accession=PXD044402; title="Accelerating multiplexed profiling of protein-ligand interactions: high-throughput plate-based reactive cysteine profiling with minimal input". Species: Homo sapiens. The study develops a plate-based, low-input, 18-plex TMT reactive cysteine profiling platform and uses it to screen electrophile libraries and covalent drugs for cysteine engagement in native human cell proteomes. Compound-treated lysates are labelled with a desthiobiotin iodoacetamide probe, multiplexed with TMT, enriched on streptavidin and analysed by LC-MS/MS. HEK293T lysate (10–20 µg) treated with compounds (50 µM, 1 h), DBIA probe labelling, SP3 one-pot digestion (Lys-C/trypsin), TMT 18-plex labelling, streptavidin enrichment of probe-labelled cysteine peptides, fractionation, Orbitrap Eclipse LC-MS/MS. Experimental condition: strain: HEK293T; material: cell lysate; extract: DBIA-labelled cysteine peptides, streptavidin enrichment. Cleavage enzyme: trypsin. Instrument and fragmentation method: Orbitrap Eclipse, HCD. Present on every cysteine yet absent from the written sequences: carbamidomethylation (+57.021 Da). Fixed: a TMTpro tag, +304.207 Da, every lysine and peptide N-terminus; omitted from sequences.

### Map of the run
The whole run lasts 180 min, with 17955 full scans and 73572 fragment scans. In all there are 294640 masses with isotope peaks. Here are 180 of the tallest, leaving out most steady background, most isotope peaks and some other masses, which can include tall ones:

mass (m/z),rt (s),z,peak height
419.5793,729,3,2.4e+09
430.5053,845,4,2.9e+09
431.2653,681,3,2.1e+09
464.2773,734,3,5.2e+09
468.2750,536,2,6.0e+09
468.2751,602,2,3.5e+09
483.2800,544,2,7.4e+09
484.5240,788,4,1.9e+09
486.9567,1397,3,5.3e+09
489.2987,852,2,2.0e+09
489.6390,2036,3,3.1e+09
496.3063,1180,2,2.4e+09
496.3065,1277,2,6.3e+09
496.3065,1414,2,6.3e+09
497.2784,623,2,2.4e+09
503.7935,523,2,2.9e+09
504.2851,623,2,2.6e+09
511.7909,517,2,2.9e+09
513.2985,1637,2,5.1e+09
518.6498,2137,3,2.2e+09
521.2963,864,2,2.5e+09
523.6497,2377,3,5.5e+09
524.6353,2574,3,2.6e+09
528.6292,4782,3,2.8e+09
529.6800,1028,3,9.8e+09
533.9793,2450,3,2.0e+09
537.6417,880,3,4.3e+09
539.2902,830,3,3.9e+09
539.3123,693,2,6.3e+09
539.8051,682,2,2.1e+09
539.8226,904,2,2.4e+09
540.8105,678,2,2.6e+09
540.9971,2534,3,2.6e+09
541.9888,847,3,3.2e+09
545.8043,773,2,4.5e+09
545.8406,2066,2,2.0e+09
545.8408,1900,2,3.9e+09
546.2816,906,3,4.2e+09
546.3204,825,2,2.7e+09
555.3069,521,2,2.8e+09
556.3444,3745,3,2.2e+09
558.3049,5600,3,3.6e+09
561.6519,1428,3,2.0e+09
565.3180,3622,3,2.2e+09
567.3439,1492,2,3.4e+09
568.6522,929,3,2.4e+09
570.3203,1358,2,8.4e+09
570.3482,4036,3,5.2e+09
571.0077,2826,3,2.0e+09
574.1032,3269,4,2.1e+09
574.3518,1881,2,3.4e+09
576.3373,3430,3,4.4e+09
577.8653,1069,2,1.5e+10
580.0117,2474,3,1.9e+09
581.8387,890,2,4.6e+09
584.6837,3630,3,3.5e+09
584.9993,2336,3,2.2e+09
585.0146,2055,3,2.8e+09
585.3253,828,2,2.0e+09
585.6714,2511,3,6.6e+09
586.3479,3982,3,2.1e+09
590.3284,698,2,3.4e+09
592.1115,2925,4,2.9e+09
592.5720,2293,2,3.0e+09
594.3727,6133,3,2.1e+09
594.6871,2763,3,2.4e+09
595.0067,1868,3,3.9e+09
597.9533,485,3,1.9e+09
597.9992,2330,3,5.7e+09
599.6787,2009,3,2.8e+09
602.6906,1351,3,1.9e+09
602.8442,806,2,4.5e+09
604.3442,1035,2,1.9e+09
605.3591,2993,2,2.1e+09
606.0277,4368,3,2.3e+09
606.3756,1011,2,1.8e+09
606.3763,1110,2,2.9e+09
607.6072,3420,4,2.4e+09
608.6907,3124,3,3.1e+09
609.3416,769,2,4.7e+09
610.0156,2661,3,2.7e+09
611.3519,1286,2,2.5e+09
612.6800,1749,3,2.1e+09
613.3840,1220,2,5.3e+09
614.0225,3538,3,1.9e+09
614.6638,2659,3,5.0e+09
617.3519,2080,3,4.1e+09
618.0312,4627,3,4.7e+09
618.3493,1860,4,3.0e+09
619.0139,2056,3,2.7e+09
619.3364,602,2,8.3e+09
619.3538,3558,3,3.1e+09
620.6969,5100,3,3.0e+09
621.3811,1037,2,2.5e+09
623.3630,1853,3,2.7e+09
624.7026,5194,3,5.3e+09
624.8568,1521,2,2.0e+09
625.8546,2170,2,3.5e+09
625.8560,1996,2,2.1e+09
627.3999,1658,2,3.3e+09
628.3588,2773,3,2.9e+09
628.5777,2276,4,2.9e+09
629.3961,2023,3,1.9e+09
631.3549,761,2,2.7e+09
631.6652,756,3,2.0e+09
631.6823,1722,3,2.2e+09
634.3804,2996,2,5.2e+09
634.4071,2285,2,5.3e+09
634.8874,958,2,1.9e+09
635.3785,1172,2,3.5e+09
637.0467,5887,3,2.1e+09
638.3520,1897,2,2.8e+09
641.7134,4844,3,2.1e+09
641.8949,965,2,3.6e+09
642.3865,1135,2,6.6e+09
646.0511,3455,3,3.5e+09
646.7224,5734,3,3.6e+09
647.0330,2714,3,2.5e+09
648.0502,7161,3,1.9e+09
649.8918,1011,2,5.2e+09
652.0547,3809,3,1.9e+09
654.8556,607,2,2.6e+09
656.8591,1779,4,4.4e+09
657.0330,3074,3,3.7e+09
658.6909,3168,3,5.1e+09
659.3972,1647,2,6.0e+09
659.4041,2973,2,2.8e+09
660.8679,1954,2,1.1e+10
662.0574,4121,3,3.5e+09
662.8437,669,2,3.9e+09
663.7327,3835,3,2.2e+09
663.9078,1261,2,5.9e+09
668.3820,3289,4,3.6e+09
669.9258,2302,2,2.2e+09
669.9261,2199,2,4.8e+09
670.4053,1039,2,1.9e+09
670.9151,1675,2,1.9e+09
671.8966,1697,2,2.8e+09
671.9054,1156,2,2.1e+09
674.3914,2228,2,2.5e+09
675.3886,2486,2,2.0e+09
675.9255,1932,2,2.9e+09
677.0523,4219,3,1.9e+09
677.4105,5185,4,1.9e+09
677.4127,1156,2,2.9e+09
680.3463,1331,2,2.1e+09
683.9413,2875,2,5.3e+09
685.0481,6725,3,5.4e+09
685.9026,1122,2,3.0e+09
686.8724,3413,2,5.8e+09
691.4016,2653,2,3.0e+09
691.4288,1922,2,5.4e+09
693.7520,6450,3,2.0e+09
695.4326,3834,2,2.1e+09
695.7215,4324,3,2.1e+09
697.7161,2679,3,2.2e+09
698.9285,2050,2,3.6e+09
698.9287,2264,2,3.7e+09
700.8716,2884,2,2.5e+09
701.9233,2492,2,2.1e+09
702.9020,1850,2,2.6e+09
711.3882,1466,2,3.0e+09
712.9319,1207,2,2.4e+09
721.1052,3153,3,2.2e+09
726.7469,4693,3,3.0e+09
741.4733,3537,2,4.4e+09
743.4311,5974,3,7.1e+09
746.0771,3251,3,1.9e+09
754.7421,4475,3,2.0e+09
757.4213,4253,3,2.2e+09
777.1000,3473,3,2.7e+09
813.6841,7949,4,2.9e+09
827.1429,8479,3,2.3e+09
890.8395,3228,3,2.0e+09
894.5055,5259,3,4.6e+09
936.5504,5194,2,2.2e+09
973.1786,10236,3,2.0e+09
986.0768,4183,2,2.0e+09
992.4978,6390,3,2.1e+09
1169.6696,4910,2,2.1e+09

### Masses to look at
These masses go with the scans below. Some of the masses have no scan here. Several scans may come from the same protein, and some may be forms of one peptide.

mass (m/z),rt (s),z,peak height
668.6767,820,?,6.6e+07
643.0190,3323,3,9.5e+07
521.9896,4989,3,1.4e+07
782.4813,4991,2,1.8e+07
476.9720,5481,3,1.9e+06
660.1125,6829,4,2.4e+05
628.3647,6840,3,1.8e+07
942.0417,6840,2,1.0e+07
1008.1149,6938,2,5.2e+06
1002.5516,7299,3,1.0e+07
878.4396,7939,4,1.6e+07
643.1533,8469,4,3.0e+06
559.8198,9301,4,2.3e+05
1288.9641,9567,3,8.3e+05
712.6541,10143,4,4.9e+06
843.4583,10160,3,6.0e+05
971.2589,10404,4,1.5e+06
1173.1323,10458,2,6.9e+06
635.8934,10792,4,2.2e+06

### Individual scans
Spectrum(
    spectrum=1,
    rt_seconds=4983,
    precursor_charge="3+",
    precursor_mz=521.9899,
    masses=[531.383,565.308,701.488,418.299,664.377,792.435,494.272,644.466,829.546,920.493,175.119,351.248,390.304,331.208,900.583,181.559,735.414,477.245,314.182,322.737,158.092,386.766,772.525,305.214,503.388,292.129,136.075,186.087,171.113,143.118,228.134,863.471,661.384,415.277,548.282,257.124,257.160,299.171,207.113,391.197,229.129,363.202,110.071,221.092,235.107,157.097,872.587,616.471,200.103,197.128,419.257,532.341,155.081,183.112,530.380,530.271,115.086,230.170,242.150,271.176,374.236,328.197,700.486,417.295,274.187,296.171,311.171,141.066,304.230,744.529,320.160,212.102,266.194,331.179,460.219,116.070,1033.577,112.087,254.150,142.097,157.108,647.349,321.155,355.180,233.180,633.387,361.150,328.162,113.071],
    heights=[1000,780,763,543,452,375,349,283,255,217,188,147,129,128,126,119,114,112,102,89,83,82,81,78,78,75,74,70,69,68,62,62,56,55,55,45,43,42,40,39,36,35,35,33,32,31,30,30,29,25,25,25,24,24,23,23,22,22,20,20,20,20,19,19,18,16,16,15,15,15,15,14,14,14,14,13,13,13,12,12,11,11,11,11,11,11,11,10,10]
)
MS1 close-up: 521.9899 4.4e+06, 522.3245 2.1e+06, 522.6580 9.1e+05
Assigned peaks: y1 175.119; y2 274.187; y3 331.208; y4 494.272; y5 565.308; y6 664.377; y7 735.414; y8 792.435; y9 863.471; y10 920.493; y11 1033.577; b1 418.299; b2 531.383; b3 644.466; b4 701.488; b5 772.525; b6 829.546; b7 900.583; y1-H2O 157.108; y1-NH3 158.092; y2-NH3 257.160; y3-NH3 314.182; y4-NH3 477.245; y5-NH3 548.282; y6-NH3 647.349; a1 390.304; a2 503.388; a3 616.471; a5 744.529; a7 872.587; int. LG-CO 143.118; int. GV 157.097; int. LG 171.113; int. GAG 186.087; int. AGA 200.103; int. AY-CO 207.113; int. YG 221.092; int. GAV 228.134; int. AY 235.107; int. LGA 242.150; int. GAGA 257.124; int. AYG 292.129; int. LGAG 299.171; int. YGV 320.160; int. VAYG 391.197; immonium R-NH3 112.087; immonium Y 136.075; tag ion 305.214
Best candidate: LLLGAGAVAYGVR
Posterior probability: 99%
Runners-up: none
Source protein: Prohibitin-2 (PHB2, Q99623)

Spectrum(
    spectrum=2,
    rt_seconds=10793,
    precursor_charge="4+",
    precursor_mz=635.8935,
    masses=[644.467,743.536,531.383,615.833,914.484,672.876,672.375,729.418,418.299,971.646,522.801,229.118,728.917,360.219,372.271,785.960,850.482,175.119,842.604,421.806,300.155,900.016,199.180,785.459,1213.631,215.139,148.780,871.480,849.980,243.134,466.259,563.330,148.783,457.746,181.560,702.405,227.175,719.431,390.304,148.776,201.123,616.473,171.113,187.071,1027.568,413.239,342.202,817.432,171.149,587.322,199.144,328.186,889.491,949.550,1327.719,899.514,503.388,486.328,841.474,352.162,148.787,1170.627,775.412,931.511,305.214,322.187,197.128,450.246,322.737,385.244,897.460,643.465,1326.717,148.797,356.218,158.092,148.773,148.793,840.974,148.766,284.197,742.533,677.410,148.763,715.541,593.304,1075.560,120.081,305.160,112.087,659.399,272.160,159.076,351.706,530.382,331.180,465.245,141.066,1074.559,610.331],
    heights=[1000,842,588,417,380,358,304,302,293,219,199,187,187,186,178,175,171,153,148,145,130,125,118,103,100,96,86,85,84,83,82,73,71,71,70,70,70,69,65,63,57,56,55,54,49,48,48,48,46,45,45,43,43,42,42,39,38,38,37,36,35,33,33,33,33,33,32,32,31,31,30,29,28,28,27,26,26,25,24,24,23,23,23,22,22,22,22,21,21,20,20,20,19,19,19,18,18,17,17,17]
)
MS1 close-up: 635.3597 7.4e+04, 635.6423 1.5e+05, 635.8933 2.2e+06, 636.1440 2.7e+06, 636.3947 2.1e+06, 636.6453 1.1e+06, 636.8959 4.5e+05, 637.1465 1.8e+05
Assigned peaks: y1 175.119; y2 322.187; y3 450.246; y4 563.330; y5 719.431; y5++ 360.219; y7 931.511; y7++ 466.259; y8++ 522.801; y9++ 587.322; y10++ 615.833; y11++ 672.375; y12++ 728.917; y13++ 785.459; y14++ 849.980; y15++ 899.514; b1 418.299; b2 531.383; b3 644.467; b4 743.536; b5 842.604; b6 971.646; y1-NH3 158.092; y2-NH3 305.160; y5-NH3 702.405; y5-NH3++ 351.706; y6-NH3 817.432; y7-NH3 914.484; y7-NH3++ 457.746; y8-NH3 1027.568; y10-NH3 1213.631; y11-NH3 1326.717; y14-H2O++ 840.974; y14-NH3++ 841.474; a1 390.304; a2 503.388; a3 616.473; a4 715.541; int. GE-CO 159.076; int. LG 171.113; int. VV-CO 171.149; int. GE 187.071; int. VV 199.144; int. LI-CO 199.180; int. VE-CO 201.123; int. EL-CO 215.139; int. LI 227.175; int. VE 229.118; int. EL 243.134; int. LLG 284.197; int. LGE 300.155; int. VVE 328.186; int. VEL 342.202; int. ELL 356.218; int. LLGE 413.239; int. PDRLQ 610.331; immonium R-NH3 112.087; immonium F 120.081; tag ion 305.214; y11++ isotope 672.876; y12++ isotope 729.418; y13++ isotope 785.960; y11-NH3 isotope 1327.719
Best candidate: LLIVVELLLGEIPDRLQFR
Posterior probability: 99%
Runners-up: none
Source protein: 26S proteasome non-ATPase regulatory subunit 3 (PSMD3, O43242)

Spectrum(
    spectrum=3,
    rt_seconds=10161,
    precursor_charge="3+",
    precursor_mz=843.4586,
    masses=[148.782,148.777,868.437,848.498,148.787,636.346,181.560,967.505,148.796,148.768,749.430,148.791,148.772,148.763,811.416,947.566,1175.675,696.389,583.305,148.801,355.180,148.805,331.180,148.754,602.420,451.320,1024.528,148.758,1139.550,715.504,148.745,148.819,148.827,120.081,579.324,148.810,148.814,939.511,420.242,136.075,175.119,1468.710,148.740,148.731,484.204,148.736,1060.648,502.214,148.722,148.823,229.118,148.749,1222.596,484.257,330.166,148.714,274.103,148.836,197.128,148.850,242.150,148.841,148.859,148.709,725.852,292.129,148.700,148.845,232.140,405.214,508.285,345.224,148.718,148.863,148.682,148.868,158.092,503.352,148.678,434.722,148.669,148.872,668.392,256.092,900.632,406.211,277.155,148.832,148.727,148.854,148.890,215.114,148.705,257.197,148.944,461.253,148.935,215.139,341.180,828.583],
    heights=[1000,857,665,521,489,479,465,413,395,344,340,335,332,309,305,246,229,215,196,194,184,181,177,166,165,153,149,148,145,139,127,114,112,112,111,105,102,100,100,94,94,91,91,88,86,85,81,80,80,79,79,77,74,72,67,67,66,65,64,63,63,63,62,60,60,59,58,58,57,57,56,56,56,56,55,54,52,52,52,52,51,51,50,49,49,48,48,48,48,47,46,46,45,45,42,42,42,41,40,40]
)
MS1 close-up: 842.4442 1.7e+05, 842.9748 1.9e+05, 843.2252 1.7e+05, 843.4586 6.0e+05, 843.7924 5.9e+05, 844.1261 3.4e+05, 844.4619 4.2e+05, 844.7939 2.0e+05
Assigned peaks: y1 175.119; y2 232.140; y3 345.224; y4 508.285; y5 579.324; y6 636.346; y7 749.430; y8 848.498; y9 947.566; y10 1060.648; y11 1175.675; b1 420.242; b2 583.305; b3 696.389; b4 811.416; b5 868.437; b6 967.505; b7 1024.528; b8 1139.550; b11 1468.710; y1-NH3 158.092; y2-NH3 215.114; b9-H2O 1222.596; a3 668.392; a6 939.511; int. IGA 242.150; int. GDT-H2O 256.092; int. GDT 274.103; int. GAY 292.129; int. DTL 330.166; int. IGAY 405.214; immonium Y 136.075
Best candidate: DYLDGVGDTLDLVVIGAYLGR
Posterior probability: 99%
Runners-up: none
Source protein: DNA ligase 1 (LIG1, P18858)

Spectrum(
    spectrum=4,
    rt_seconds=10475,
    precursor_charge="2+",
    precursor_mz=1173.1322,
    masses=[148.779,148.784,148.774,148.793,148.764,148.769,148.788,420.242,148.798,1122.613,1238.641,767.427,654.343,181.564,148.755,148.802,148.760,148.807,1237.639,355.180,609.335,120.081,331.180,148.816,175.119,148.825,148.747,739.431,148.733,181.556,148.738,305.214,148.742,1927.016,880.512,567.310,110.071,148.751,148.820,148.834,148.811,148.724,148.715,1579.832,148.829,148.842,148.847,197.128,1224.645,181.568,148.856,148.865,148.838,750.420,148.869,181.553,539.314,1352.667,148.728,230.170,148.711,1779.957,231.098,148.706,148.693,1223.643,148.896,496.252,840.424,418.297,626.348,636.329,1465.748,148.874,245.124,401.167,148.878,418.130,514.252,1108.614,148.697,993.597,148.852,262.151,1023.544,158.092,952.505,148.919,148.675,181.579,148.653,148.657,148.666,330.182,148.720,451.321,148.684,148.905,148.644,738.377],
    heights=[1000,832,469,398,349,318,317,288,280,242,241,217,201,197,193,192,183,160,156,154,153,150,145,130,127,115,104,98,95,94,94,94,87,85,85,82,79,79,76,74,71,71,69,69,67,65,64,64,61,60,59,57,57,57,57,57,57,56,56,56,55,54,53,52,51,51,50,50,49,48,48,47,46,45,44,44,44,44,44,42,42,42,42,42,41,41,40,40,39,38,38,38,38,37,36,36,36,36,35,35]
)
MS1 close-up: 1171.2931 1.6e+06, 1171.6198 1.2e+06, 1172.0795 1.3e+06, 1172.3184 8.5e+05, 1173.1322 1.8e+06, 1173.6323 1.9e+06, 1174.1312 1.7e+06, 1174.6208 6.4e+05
Assigned peaks: y1 175.119; y2 262.151; y4 496.252; y5 609.335; y6 738.377; y8 952.505; y9 1023.544; y10 1122.613; y11 1237.639; y12 1352.667; y13 1465.748; b1 420.242; b2 567.310; b3 654.343; b4 767.427; b5 880.512; b6 993.597; b7 1108.614; b8 1223.643; y1-NH3 158.092; y2-NH3 245.124; b3-H2O 636.329; a2 539.314; a3 626.348; a4 739.431; int. DDVA 401.167; immonium F 120.081; tag ion 305.214; b8 isotope 1224.645
Best candidate: DFSLILDDVAITELSFSR
Posterior probability: 99%
Runners-up: none
Source protein: Prohibitin-2 (PHB2, Q99623)

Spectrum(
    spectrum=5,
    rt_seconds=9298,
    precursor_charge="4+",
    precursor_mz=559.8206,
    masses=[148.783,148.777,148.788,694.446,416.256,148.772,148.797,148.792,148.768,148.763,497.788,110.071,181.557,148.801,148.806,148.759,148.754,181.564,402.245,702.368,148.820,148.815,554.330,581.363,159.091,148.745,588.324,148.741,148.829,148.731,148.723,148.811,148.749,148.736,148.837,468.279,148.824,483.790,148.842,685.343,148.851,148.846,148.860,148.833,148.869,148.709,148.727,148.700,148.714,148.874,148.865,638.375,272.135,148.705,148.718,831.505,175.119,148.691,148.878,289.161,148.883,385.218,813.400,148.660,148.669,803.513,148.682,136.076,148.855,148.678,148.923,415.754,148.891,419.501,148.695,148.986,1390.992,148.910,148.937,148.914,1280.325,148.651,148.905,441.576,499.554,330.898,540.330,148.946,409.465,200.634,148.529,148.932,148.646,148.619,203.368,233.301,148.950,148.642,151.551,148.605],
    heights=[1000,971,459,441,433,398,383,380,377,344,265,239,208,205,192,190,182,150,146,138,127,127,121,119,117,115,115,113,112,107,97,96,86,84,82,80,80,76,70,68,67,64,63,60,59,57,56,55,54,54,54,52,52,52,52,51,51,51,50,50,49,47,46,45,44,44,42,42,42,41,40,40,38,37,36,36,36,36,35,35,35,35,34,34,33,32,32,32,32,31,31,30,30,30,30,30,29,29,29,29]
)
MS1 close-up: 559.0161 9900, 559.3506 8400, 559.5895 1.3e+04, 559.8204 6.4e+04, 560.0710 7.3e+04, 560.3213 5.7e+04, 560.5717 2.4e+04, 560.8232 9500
Assigned peaks: y1 175.119; y2 289.161; y3 402.245; y4 588.324; y5 702.368; b1 468.279; b2 581.363; b3 694.446; b4 831.505; b4++ 416.256; b5++ 497.788; b6++ 554.330; y2-NH3 272.135; y3-NH3 385.218; y5-NH3 685.343; y6-NH3 813.400; b8-H2O++ 638.375; a4 803.513; immonium H 110.071; immonium Y 136.076; immonium W 159.091
Best candidate: YLLHYLVSLQNWLNR
Posterior probability: 99%
Runners-up: none
Source protein: Cyclin-Q (CCNQ, Q8N1B3)

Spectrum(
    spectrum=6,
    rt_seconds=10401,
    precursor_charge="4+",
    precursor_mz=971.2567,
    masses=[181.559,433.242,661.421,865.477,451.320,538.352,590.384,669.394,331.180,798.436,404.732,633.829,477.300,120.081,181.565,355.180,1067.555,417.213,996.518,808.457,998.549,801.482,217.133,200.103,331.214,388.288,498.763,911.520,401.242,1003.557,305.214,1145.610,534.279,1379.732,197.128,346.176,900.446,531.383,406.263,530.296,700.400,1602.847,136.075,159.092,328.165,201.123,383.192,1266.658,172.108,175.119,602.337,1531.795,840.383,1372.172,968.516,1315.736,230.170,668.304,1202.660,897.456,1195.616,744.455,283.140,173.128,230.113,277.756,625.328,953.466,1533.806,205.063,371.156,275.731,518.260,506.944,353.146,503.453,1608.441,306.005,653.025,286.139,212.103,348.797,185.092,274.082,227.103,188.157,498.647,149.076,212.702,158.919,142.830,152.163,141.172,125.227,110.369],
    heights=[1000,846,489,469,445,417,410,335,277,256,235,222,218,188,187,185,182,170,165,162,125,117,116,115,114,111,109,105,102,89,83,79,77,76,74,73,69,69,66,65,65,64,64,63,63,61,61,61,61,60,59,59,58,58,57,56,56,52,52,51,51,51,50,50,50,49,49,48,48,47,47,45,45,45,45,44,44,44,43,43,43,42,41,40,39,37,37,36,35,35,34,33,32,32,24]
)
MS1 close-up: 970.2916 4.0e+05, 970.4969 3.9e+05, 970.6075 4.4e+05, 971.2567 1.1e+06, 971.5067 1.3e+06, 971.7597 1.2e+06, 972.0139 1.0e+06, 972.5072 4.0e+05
Assigned peaks: y1 451.320; y2 538.352; y3 669.394; y4 798.436; y5 911.520; y6 998.549; y7 1145.610; y11 1531.795; y12 1602.847; b1 406.263; b2 477.300; b3 590.384; b4 661.421; b5 808.457; b6 865.477; b7 996.518; b8 1067.555; b9 1195.616; b10 1266.658; b11 1379.732; b13 1533.806; b5-CH4SO 744.455; b6-CH4SO 801.482; b8-CH4SO 1003.557; b10-CH4SO 1202.660; b11-CH4SO 1315.736; int. TPF-H2O 328.165; int. TPF 346.176; int. GPDT 371.156; int. LGPD 383.192; int. PFTA 417.213; int. FTAI 433.242; int. PFTAI 530.296; immonium F 120.081; tag ion 305.214
Best candidate: TAIAM[Oxidation]GMAQALGPDTPFTAIAGSEIFSLEMSK isolated at M+1
Posterior probability: 99%
Runners-up: none
Source protein: RuvB-like 2 (RUVBL2, Q9Y230)

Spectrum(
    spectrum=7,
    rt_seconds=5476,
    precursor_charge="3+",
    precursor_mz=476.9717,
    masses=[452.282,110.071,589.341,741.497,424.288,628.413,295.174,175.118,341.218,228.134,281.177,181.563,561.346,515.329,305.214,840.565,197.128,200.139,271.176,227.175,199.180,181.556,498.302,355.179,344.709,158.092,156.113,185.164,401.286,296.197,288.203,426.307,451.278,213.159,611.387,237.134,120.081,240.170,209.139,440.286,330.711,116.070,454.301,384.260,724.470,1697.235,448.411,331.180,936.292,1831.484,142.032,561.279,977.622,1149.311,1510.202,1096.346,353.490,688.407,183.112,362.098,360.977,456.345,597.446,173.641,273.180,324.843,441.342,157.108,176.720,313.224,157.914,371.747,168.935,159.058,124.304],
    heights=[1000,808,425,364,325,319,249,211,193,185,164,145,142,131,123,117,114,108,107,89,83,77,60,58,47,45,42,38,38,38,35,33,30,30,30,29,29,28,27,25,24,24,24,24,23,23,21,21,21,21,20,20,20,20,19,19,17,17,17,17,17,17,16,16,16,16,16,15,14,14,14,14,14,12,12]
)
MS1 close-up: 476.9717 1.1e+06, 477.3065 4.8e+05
Assigned peaks: y1 175.118; y2 288.203; y3 401.286; y4 515.329; y5 628.413; y6 741.497; y7 840.565; y8 977.622; b1 452.282; b2 589.341; b2++ 295.174; b3 688.407; b3++ 344.709; y1-H2O 157.108; y1-NH3 158.092; y2-NH3 271.176; y3-NH3 384.260; y4-NH3 498.302; y5-NH3 611.387; y6-NH3 724.470; a1 424.288; a2 561.346; int. VL-CO 185.164; int. LL-CO 199.180; int. LN-CO 200.139; int. HV-CO 209.139; int. VL 213.159; int. LL 227.175; int. LN 228.134; int. HV 237.134; int. LLN 341.218; int. VLLN 440.286; int. LLNI 454.301; immonium H 110.071; immonium F 120.081; tag ion 305.214
Best candidate: FHVLLNILR
Posterior probability: 99%
Runners-up: none
Source protein: SKA complex subunit 1 (SKA1, Q96BD8)

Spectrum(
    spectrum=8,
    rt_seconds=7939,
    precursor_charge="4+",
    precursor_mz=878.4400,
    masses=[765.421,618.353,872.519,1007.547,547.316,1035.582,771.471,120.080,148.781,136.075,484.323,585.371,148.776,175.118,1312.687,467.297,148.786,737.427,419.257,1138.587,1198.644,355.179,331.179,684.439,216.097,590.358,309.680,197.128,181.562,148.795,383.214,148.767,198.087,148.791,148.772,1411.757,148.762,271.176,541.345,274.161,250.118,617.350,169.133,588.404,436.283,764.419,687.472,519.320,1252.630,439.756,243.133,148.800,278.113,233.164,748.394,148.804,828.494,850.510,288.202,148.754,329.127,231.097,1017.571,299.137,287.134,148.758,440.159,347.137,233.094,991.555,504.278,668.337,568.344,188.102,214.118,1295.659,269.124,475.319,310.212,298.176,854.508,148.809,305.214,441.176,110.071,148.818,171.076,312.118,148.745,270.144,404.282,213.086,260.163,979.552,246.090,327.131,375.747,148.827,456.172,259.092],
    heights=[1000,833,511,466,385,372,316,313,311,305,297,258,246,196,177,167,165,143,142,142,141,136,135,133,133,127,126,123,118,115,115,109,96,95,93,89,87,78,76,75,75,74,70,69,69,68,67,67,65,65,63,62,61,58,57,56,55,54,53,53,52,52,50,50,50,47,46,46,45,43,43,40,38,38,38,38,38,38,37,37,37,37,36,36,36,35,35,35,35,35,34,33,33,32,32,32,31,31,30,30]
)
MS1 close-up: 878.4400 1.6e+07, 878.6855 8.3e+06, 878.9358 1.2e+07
Assigned peaks: y1 175.118; y2 288.202; y4 484.323; y5 585.371; y6 684.439; y7 771.471; y8 872.519; y9 1035.582; y10 1198.644; y11 1312.687; y12 1411.757; b1 419.257; b2 547.316; b3 618.353; b4 765.421; b6 1007.547; b7 1138.587; b8 1252.630; y2-NH3 271.176; y4-NH3 467.297; y5-NH3 568.344; y8-H2O 854.508; y9-H2O 1017.571; y11-NH3 1295.659; b4-NH3 748.394; a2 519.320; a3 590.358; a4 737.427; a6 979.552; int. PV-CO 169.133; int. NT-CO 188.102; int. PV 197.128; int. NT-H2O 198.087; int. TE-H2O 213.086; int. VN 214.118; int. NT 216.097; int. TE 231.097; int. TM 233.094; int. IE 243.133; int. MN 246.090; int. NY-CO 250.118; int. EE 259.092; int. ANT-H2O 269.124; int. NY 278.113; int. ANT 287.134; int. VTP 298.176; int. YY-CO 299.137; int. PVL 310.212; int. YY 327.131; int. MNT-H2O 329.127; int. MNT 347.137; int. NYY 441.176; immonium F 120.080; immonium Y 136.075; tag ion 305.214
Best candidate: NQAFIEMNTEEAANTMVNYYTSVTPVLR
Posterior probability: 99%
Runners-up: none
Source protein: Polypyrimidine tract-binding protein 1 (PTBP1, P26599)

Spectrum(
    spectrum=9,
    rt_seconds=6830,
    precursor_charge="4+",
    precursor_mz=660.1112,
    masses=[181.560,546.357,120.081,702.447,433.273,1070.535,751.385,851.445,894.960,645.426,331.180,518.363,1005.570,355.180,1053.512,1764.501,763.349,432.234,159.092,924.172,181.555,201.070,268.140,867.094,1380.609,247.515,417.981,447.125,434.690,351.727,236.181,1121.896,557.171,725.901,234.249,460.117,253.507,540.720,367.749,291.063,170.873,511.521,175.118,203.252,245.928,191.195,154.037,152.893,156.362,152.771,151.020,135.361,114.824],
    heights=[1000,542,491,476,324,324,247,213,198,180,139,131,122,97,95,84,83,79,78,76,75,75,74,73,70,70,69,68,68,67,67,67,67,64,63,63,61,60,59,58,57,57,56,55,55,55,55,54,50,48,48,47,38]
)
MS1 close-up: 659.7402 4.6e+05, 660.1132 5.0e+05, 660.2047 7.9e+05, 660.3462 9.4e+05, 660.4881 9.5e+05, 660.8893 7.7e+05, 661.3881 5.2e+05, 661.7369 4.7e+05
Assigned peaks: y1 175.118; y7 763.349; y10 1070.535; y13++ 751.385; y15++ 851.445; y16++ 894.960; b2 433.273; b3 546.357; b4 645.426; b5 702.447; y10-NH3 1053.512; b8-H2O 1005.570; a3 518.363; int. FQR 432.234; immonium F 120.081; immonium W 159.092
Best candidate: GALVGFSSLFQRPPISSWGGNR
Posterior probability: 90%
Runners-up: none
Source protein: Zinc finger protein 589 (ZNF589, Q86UQ0)

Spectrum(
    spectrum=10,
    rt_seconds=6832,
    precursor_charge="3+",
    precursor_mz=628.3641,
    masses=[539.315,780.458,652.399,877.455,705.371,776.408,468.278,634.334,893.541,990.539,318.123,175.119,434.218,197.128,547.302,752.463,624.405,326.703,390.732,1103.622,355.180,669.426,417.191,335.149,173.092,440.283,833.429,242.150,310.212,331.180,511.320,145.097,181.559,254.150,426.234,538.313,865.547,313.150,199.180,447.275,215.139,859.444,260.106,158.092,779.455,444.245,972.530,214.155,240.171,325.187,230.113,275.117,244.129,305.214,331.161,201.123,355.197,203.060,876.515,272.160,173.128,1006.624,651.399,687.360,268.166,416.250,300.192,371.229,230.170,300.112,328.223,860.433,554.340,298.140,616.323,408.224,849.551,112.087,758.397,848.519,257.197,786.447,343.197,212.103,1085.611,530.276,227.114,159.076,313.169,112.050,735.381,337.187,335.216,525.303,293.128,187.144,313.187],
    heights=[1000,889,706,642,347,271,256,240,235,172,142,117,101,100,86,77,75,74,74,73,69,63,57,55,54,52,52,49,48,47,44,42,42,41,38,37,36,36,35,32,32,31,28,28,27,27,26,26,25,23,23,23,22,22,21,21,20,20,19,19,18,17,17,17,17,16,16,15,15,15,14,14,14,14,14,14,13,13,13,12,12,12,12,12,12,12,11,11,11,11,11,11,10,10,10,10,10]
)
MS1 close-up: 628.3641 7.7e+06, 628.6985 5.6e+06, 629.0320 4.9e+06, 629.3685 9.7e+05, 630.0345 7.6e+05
Assigned peaks: y1 175.119; y2 335.149; y3 434.218; y4 547.302; y5 634.334; y6 705.371; y7 776.408; y8 877.455; y9 990.539; y10 1103.622; b1 468.278; b2 539.315; b3 652.399; b4 780.458; b5 893.541; b6 1006.624; y1-NH3 158.092; y2-NH3 318.123; y3-NH3 417.191; y4-NH3 530.276; y5-H2O 616.323; y6-H2O 687.360; y7-H2O 758.397; y8-H2O 859.444; y8-NH3 860.433; y9-H2O 972.530; y10-H2O 1085.611; b5-NH3 876.515; a1 440.283; a2 511.320; a3 624.405; a4 752.463; a5 865.547; int. TA-CO 145.097; int. AS 159.076; int. TA 173.092; int. SL-CO 173.128; int. IT-CO 187.144; int. IT-H2O 197.128; int. SL 201.123; int. AAS-H2O 212.103; int. IQ-CO 214.155; int. IT 215.139; int. AAS 230.113; int. IQ 242.150; int. TAA 244.129; int. ASL-H2O 254.150; int. VC 260.106; int. ASL 272.160; int. SLV 300.192; int. LIT-H2O 310.212; int. AIQ 313.187; int. LIT 328.223; int. TAAS 331.161; int. AASL 343.197; int. ASLV 371.229; immonium R-NH3 112.087; tag ion 305.214
Best candidate: YAIQLITAASLVCR
Posterior probability: 99%
Runners-up: none
Source protein: RuvB-like 2 (RUVBL2, Q9Y230)

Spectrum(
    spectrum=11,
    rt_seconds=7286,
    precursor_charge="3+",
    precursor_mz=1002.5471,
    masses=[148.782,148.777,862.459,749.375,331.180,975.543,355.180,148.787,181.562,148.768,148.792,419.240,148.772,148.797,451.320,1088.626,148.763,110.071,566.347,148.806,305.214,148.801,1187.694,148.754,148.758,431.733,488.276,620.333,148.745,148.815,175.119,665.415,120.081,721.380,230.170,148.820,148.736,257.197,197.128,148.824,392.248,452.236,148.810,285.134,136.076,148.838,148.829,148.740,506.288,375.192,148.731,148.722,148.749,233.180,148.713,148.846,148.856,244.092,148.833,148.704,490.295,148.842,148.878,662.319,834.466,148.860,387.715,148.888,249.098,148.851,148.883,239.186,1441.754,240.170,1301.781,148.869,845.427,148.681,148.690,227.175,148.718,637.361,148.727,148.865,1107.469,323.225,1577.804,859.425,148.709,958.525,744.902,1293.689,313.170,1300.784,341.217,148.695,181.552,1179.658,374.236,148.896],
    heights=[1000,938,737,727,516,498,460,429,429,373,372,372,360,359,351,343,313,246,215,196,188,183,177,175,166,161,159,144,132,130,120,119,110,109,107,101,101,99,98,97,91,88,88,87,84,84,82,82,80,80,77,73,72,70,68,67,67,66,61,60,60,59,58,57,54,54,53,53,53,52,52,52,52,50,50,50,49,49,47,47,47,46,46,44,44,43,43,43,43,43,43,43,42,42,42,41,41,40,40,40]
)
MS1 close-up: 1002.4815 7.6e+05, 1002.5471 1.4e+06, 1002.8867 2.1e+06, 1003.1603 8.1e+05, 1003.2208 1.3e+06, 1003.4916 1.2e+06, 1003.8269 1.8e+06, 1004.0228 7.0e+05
Assigned peaks: y1 175.119; y10++ 620.333; y16++ 958.525; b5 862.459; b5++ 431.733; b6 975.543; b6++ 488.276; b5-NH3 845.427; a5 834.466; immonium H 110.071; immonium F 120.081
Best candidate: NERSALN[Deamidated]EVHLVVMRLLSVFMSR
Posterior probability: 20%
Runners-up: NERSALNEVHLVVMRLLSVFMSR isolated at M+1 (15%)
Either deamidation, or the instrument picked a heavier isotope.
Source protein: E3 ubiquitin-protein ligase UBR4 (UBR4, Q5T4S7), if the peptide is right

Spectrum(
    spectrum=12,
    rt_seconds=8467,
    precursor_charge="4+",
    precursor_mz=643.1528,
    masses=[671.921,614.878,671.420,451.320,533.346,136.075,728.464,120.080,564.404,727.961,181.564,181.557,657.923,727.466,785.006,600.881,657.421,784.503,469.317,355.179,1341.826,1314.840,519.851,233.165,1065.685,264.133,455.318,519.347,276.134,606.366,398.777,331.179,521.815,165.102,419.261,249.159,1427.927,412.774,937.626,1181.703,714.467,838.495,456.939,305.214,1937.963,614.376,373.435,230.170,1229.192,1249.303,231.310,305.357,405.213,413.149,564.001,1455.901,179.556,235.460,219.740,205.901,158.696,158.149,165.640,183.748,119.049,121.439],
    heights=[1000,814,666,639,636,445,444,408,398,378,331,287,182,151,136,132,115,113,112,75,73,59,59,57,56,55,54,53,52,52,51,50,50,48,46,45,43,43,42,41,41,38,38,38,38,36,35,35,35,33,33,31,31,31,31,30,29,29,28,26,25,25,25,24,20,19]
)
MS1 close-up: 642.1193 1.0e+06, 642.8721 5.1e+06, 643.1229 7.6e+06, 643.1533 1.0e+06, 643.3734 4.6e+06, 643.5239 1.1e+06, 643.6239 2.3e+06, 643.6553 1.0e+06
Assigned peaks: y1 451.320; y2 564.404; y3 727.466; b4++ 412.774; b5 937.626; b5++ 469.317; b6 1065.685; b6++ 533.346; b7++ 614.878; b8 1341.826; b8++ 671.420; b9++ 727.961; b10++ 784.503; y4-NH3 838.495; b7-NH3++ 606.366; int. FQ 276.134; int. LQY 405.213; immonium F 120.080; immonium Y 136.075; tag ion 305.214; b8++ isotope 671.921; b9++ isotope 728.464; b10++ isotope 785.006
Best candidate: RHILLQYLILFQYLK
Posterior probability: 99%
Runners-up: none
Source protein: THO complex subunit 1 (THOC1, Q96FV9)

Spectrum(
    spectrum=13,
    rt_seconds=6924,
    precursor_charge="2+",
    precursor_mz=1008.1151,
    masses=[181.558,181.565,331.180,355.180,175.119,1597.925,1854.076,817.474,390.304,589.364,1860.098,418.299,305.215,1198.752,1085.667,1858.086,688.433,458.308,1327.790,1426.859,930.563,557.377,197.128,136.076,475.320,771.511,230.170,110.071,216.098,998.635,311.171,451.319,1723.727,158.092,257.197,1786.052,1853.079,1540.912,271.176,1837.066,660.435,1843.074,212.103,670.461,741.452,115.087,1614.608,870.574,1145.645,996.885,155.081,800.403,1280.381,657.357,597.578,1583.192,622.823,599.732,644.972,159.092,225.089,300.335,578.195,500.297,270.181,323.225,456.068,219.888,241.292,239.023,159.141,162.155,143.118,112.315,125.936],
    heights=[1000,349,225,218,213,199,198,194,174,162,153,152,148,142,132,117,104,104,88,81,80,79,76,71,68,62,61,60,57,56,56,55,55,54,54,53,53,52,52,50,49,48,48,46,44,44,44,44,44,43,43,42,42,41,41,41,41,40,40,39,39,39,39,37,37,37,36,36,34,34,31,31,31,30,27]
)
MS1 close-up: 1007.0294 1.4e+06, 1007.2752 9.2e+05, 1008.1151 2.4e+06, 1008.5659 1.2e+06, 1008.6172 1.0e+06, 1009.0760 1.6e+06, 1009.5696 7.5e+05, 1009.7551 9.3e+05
Assigned peaks: y1 175.119; y4 458.308; y5 557.377; y6 670.461; y7 771.511; y8 870.574; y9 998.635; y10 1085.667; y11 1198.752; y12 1327.790; y13 1426.859; y14 1540.912; y15 1597.925; b1 418.299; b2 475.320; b3 589.364; b4 688.433; b5 817.474; b6 930.563; b8 1145.645; y1-NH3 158.092; y2-NH3 271.176; a1 390.304; a4 660.435; int. IVG 270.181; tag ion 305.215
Best candidate: IGNVEISQVTIVGIIR
Posterior probability: 99%
Runners-up: none
Source protein: Replication protein A 32 kDa subunit (RPA2, P15927)

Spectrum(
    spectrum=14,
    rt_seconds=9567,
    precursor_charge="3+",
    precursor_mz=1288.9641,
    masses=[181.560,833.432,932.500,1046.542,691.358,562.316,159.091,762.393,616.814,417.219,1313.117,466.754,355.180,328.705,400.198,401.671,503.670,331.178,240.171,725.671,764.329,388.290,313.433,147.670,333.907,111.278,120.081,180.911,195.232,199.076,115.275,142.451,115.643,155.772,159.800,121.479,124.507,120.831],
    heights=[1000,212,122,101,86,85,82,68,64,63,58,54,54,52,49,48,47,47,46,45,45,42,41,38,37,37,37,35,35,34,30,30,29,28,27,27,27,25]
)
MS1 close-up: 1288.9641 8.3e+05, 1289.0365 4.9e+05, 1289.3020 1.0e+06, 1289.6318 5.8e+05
Assigned peaks: b3 562.316; b4 691.358; b5 762.393; b6 833.432; b7 932.500; b8 1046.542; int. VNW 400.198; immonium F 120.081; immonium W 159.091
Best candidate: AADEAAVNWVFVTDTLNFSFWSEQDEHK
Posterior probability: 60%
Runners-up: none
Source protein: Queuosine 5'-phosphate N-glycosylase/hydrolase (QNG1, Q5T6V5), if the peptide is right

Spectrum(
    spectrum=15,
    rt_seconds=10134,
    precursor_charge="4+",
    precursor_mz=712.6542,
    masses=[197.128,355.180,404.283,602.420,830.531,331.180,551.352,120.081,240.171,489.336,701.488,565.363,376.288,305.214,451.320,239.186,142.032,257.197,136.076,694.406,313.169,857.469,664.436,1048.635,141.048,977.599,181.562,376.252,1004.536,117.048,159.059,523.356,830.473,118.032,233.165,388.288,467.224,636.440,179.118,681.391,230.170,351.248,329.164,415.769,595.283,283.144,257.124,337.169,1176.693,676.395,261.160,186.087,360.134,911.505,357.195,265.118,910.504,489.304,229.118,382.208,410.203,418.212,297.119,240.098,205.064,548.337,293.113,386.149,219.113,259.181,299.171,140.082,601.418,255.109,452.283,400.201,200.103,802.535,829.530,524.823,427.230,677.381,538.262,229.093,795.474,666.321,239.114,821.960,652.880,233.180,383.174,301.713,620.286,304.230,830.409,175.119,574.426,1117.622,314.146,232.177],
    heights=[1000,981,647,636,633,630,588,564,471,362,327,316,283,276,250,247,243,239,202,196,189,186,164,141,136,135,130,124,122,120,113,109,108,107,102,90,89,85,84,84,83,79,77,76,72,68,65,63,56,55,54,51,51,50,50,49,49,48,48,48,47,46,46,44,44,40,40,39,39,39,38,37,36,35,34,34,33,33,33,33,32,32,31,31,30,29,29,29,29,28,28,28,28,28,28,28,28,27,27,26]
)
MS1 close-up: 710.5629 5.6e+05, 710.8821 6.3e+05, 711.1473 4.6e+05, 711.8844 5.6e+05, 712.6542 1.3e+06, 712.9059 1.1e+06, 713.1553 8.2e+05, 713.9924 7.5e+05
Assigned peaks: y1 451.320; y2 565.363; y3 694.406; y4 857.469; y5 1004.536; y6 1117.622; b1 376.252; b2 489.336; b3 602.420; b4 701.488; b5 830.531; b6 977.599; b7 1048.635; b8 1176.693; y2-NH3 548.337; y3-H2O 676.395; y3-NH3 677.381; a3 574.426; a5 802.535; int. NAA 257.124; int. QGL 299.171; int. QQG 314.146; int. QQGL 427.230; immonium F 120.081; immonium Y 136.076; tag ion 305.214
Best candidate: AIIVEFAQQGLNAALFYENK
Posterior probability: 99%
Runners-up: none
Source protein: Eukaryotic translation initiation factor 5B (EIF5B, O60841)

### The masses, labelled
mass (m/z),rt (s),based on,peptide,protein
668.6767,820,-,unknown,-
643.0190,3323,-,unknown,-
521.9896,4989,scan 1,LLLGAGAVAYGVR,PHB2
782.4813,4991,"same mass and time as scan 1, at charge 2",LLLGAGAVAYGVR,PHB2
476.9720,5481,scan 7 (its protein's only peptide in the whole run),FHVLLNILR,SKA1 (rests on one peptide)
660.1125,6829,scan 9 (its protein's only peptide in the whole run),GALVGFSSLFQRPPISSWGGNR,ZNF589 (rests on one peptide)
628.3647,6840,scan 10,YAIQLITAASLVCR,RUVBL2
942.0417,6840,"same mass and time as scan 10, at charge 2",YAIQLITAASLVCR,RUVBL2
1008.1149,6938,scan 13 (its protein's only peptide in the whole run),IGNVEISQVTIVGIIR,RPA2 (rests on one peptide)
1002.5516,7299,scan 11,NERSALN[Deamidated]EVHLVVMRLLSVFMSR (only a guess),"UBR4, if the peptide is right"
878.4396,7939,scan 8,NQAFIEMNTEEAANTMVNYYTSVTPVLR,PTBP1
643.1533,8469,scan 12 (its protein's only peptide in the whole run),RHILLQYLILFQYLK,THOC1 (rests on one peptide)
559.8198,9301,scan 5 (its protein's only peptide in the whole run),YLLHYLVSLQNWLNR,CCNQ (rests on one peptide)
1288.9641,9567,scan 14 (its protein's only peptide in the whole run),AADEAAVNWVFVTDTLNFSFWSEQDEHK (uncertain),"QNG1, if the peptide is right (rests on one peptide)"
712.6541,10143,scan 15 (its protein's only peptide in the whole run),AIIVEFAQQGLNAALFYENK,EIF5B (rests on one peptide)
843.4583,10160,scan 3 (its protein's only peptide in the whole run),DYLDGVGDTLDLVVIGAYLGR,LIG1 (rests on one peptide)
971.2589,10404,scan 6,TAIAM[Oxidation]GMAQALGPDTPFTAIAGSEIFSLEMSK isolated at M+1,RUVBL2
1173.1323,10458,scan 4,DFSLILDDVAITELSFSR,PHB2
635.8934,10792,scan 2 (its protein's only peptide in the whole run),LLIVVELLLGEIPDRLQFR,PSMD3 (rests on one peptide)

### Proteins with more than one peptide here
- Scans 1 and 4: 2 peptides of Prohibitin-2 (PHB2, Q99623). These scans cover residues 25-37 and 174-191 of its 299 residues.
- Scans 6 and 10: 2 peptides of RuvB-like 2 (RUVBL2, Q9Y230). These scans cover residues 84-115 and 401-414 of its 463 residues.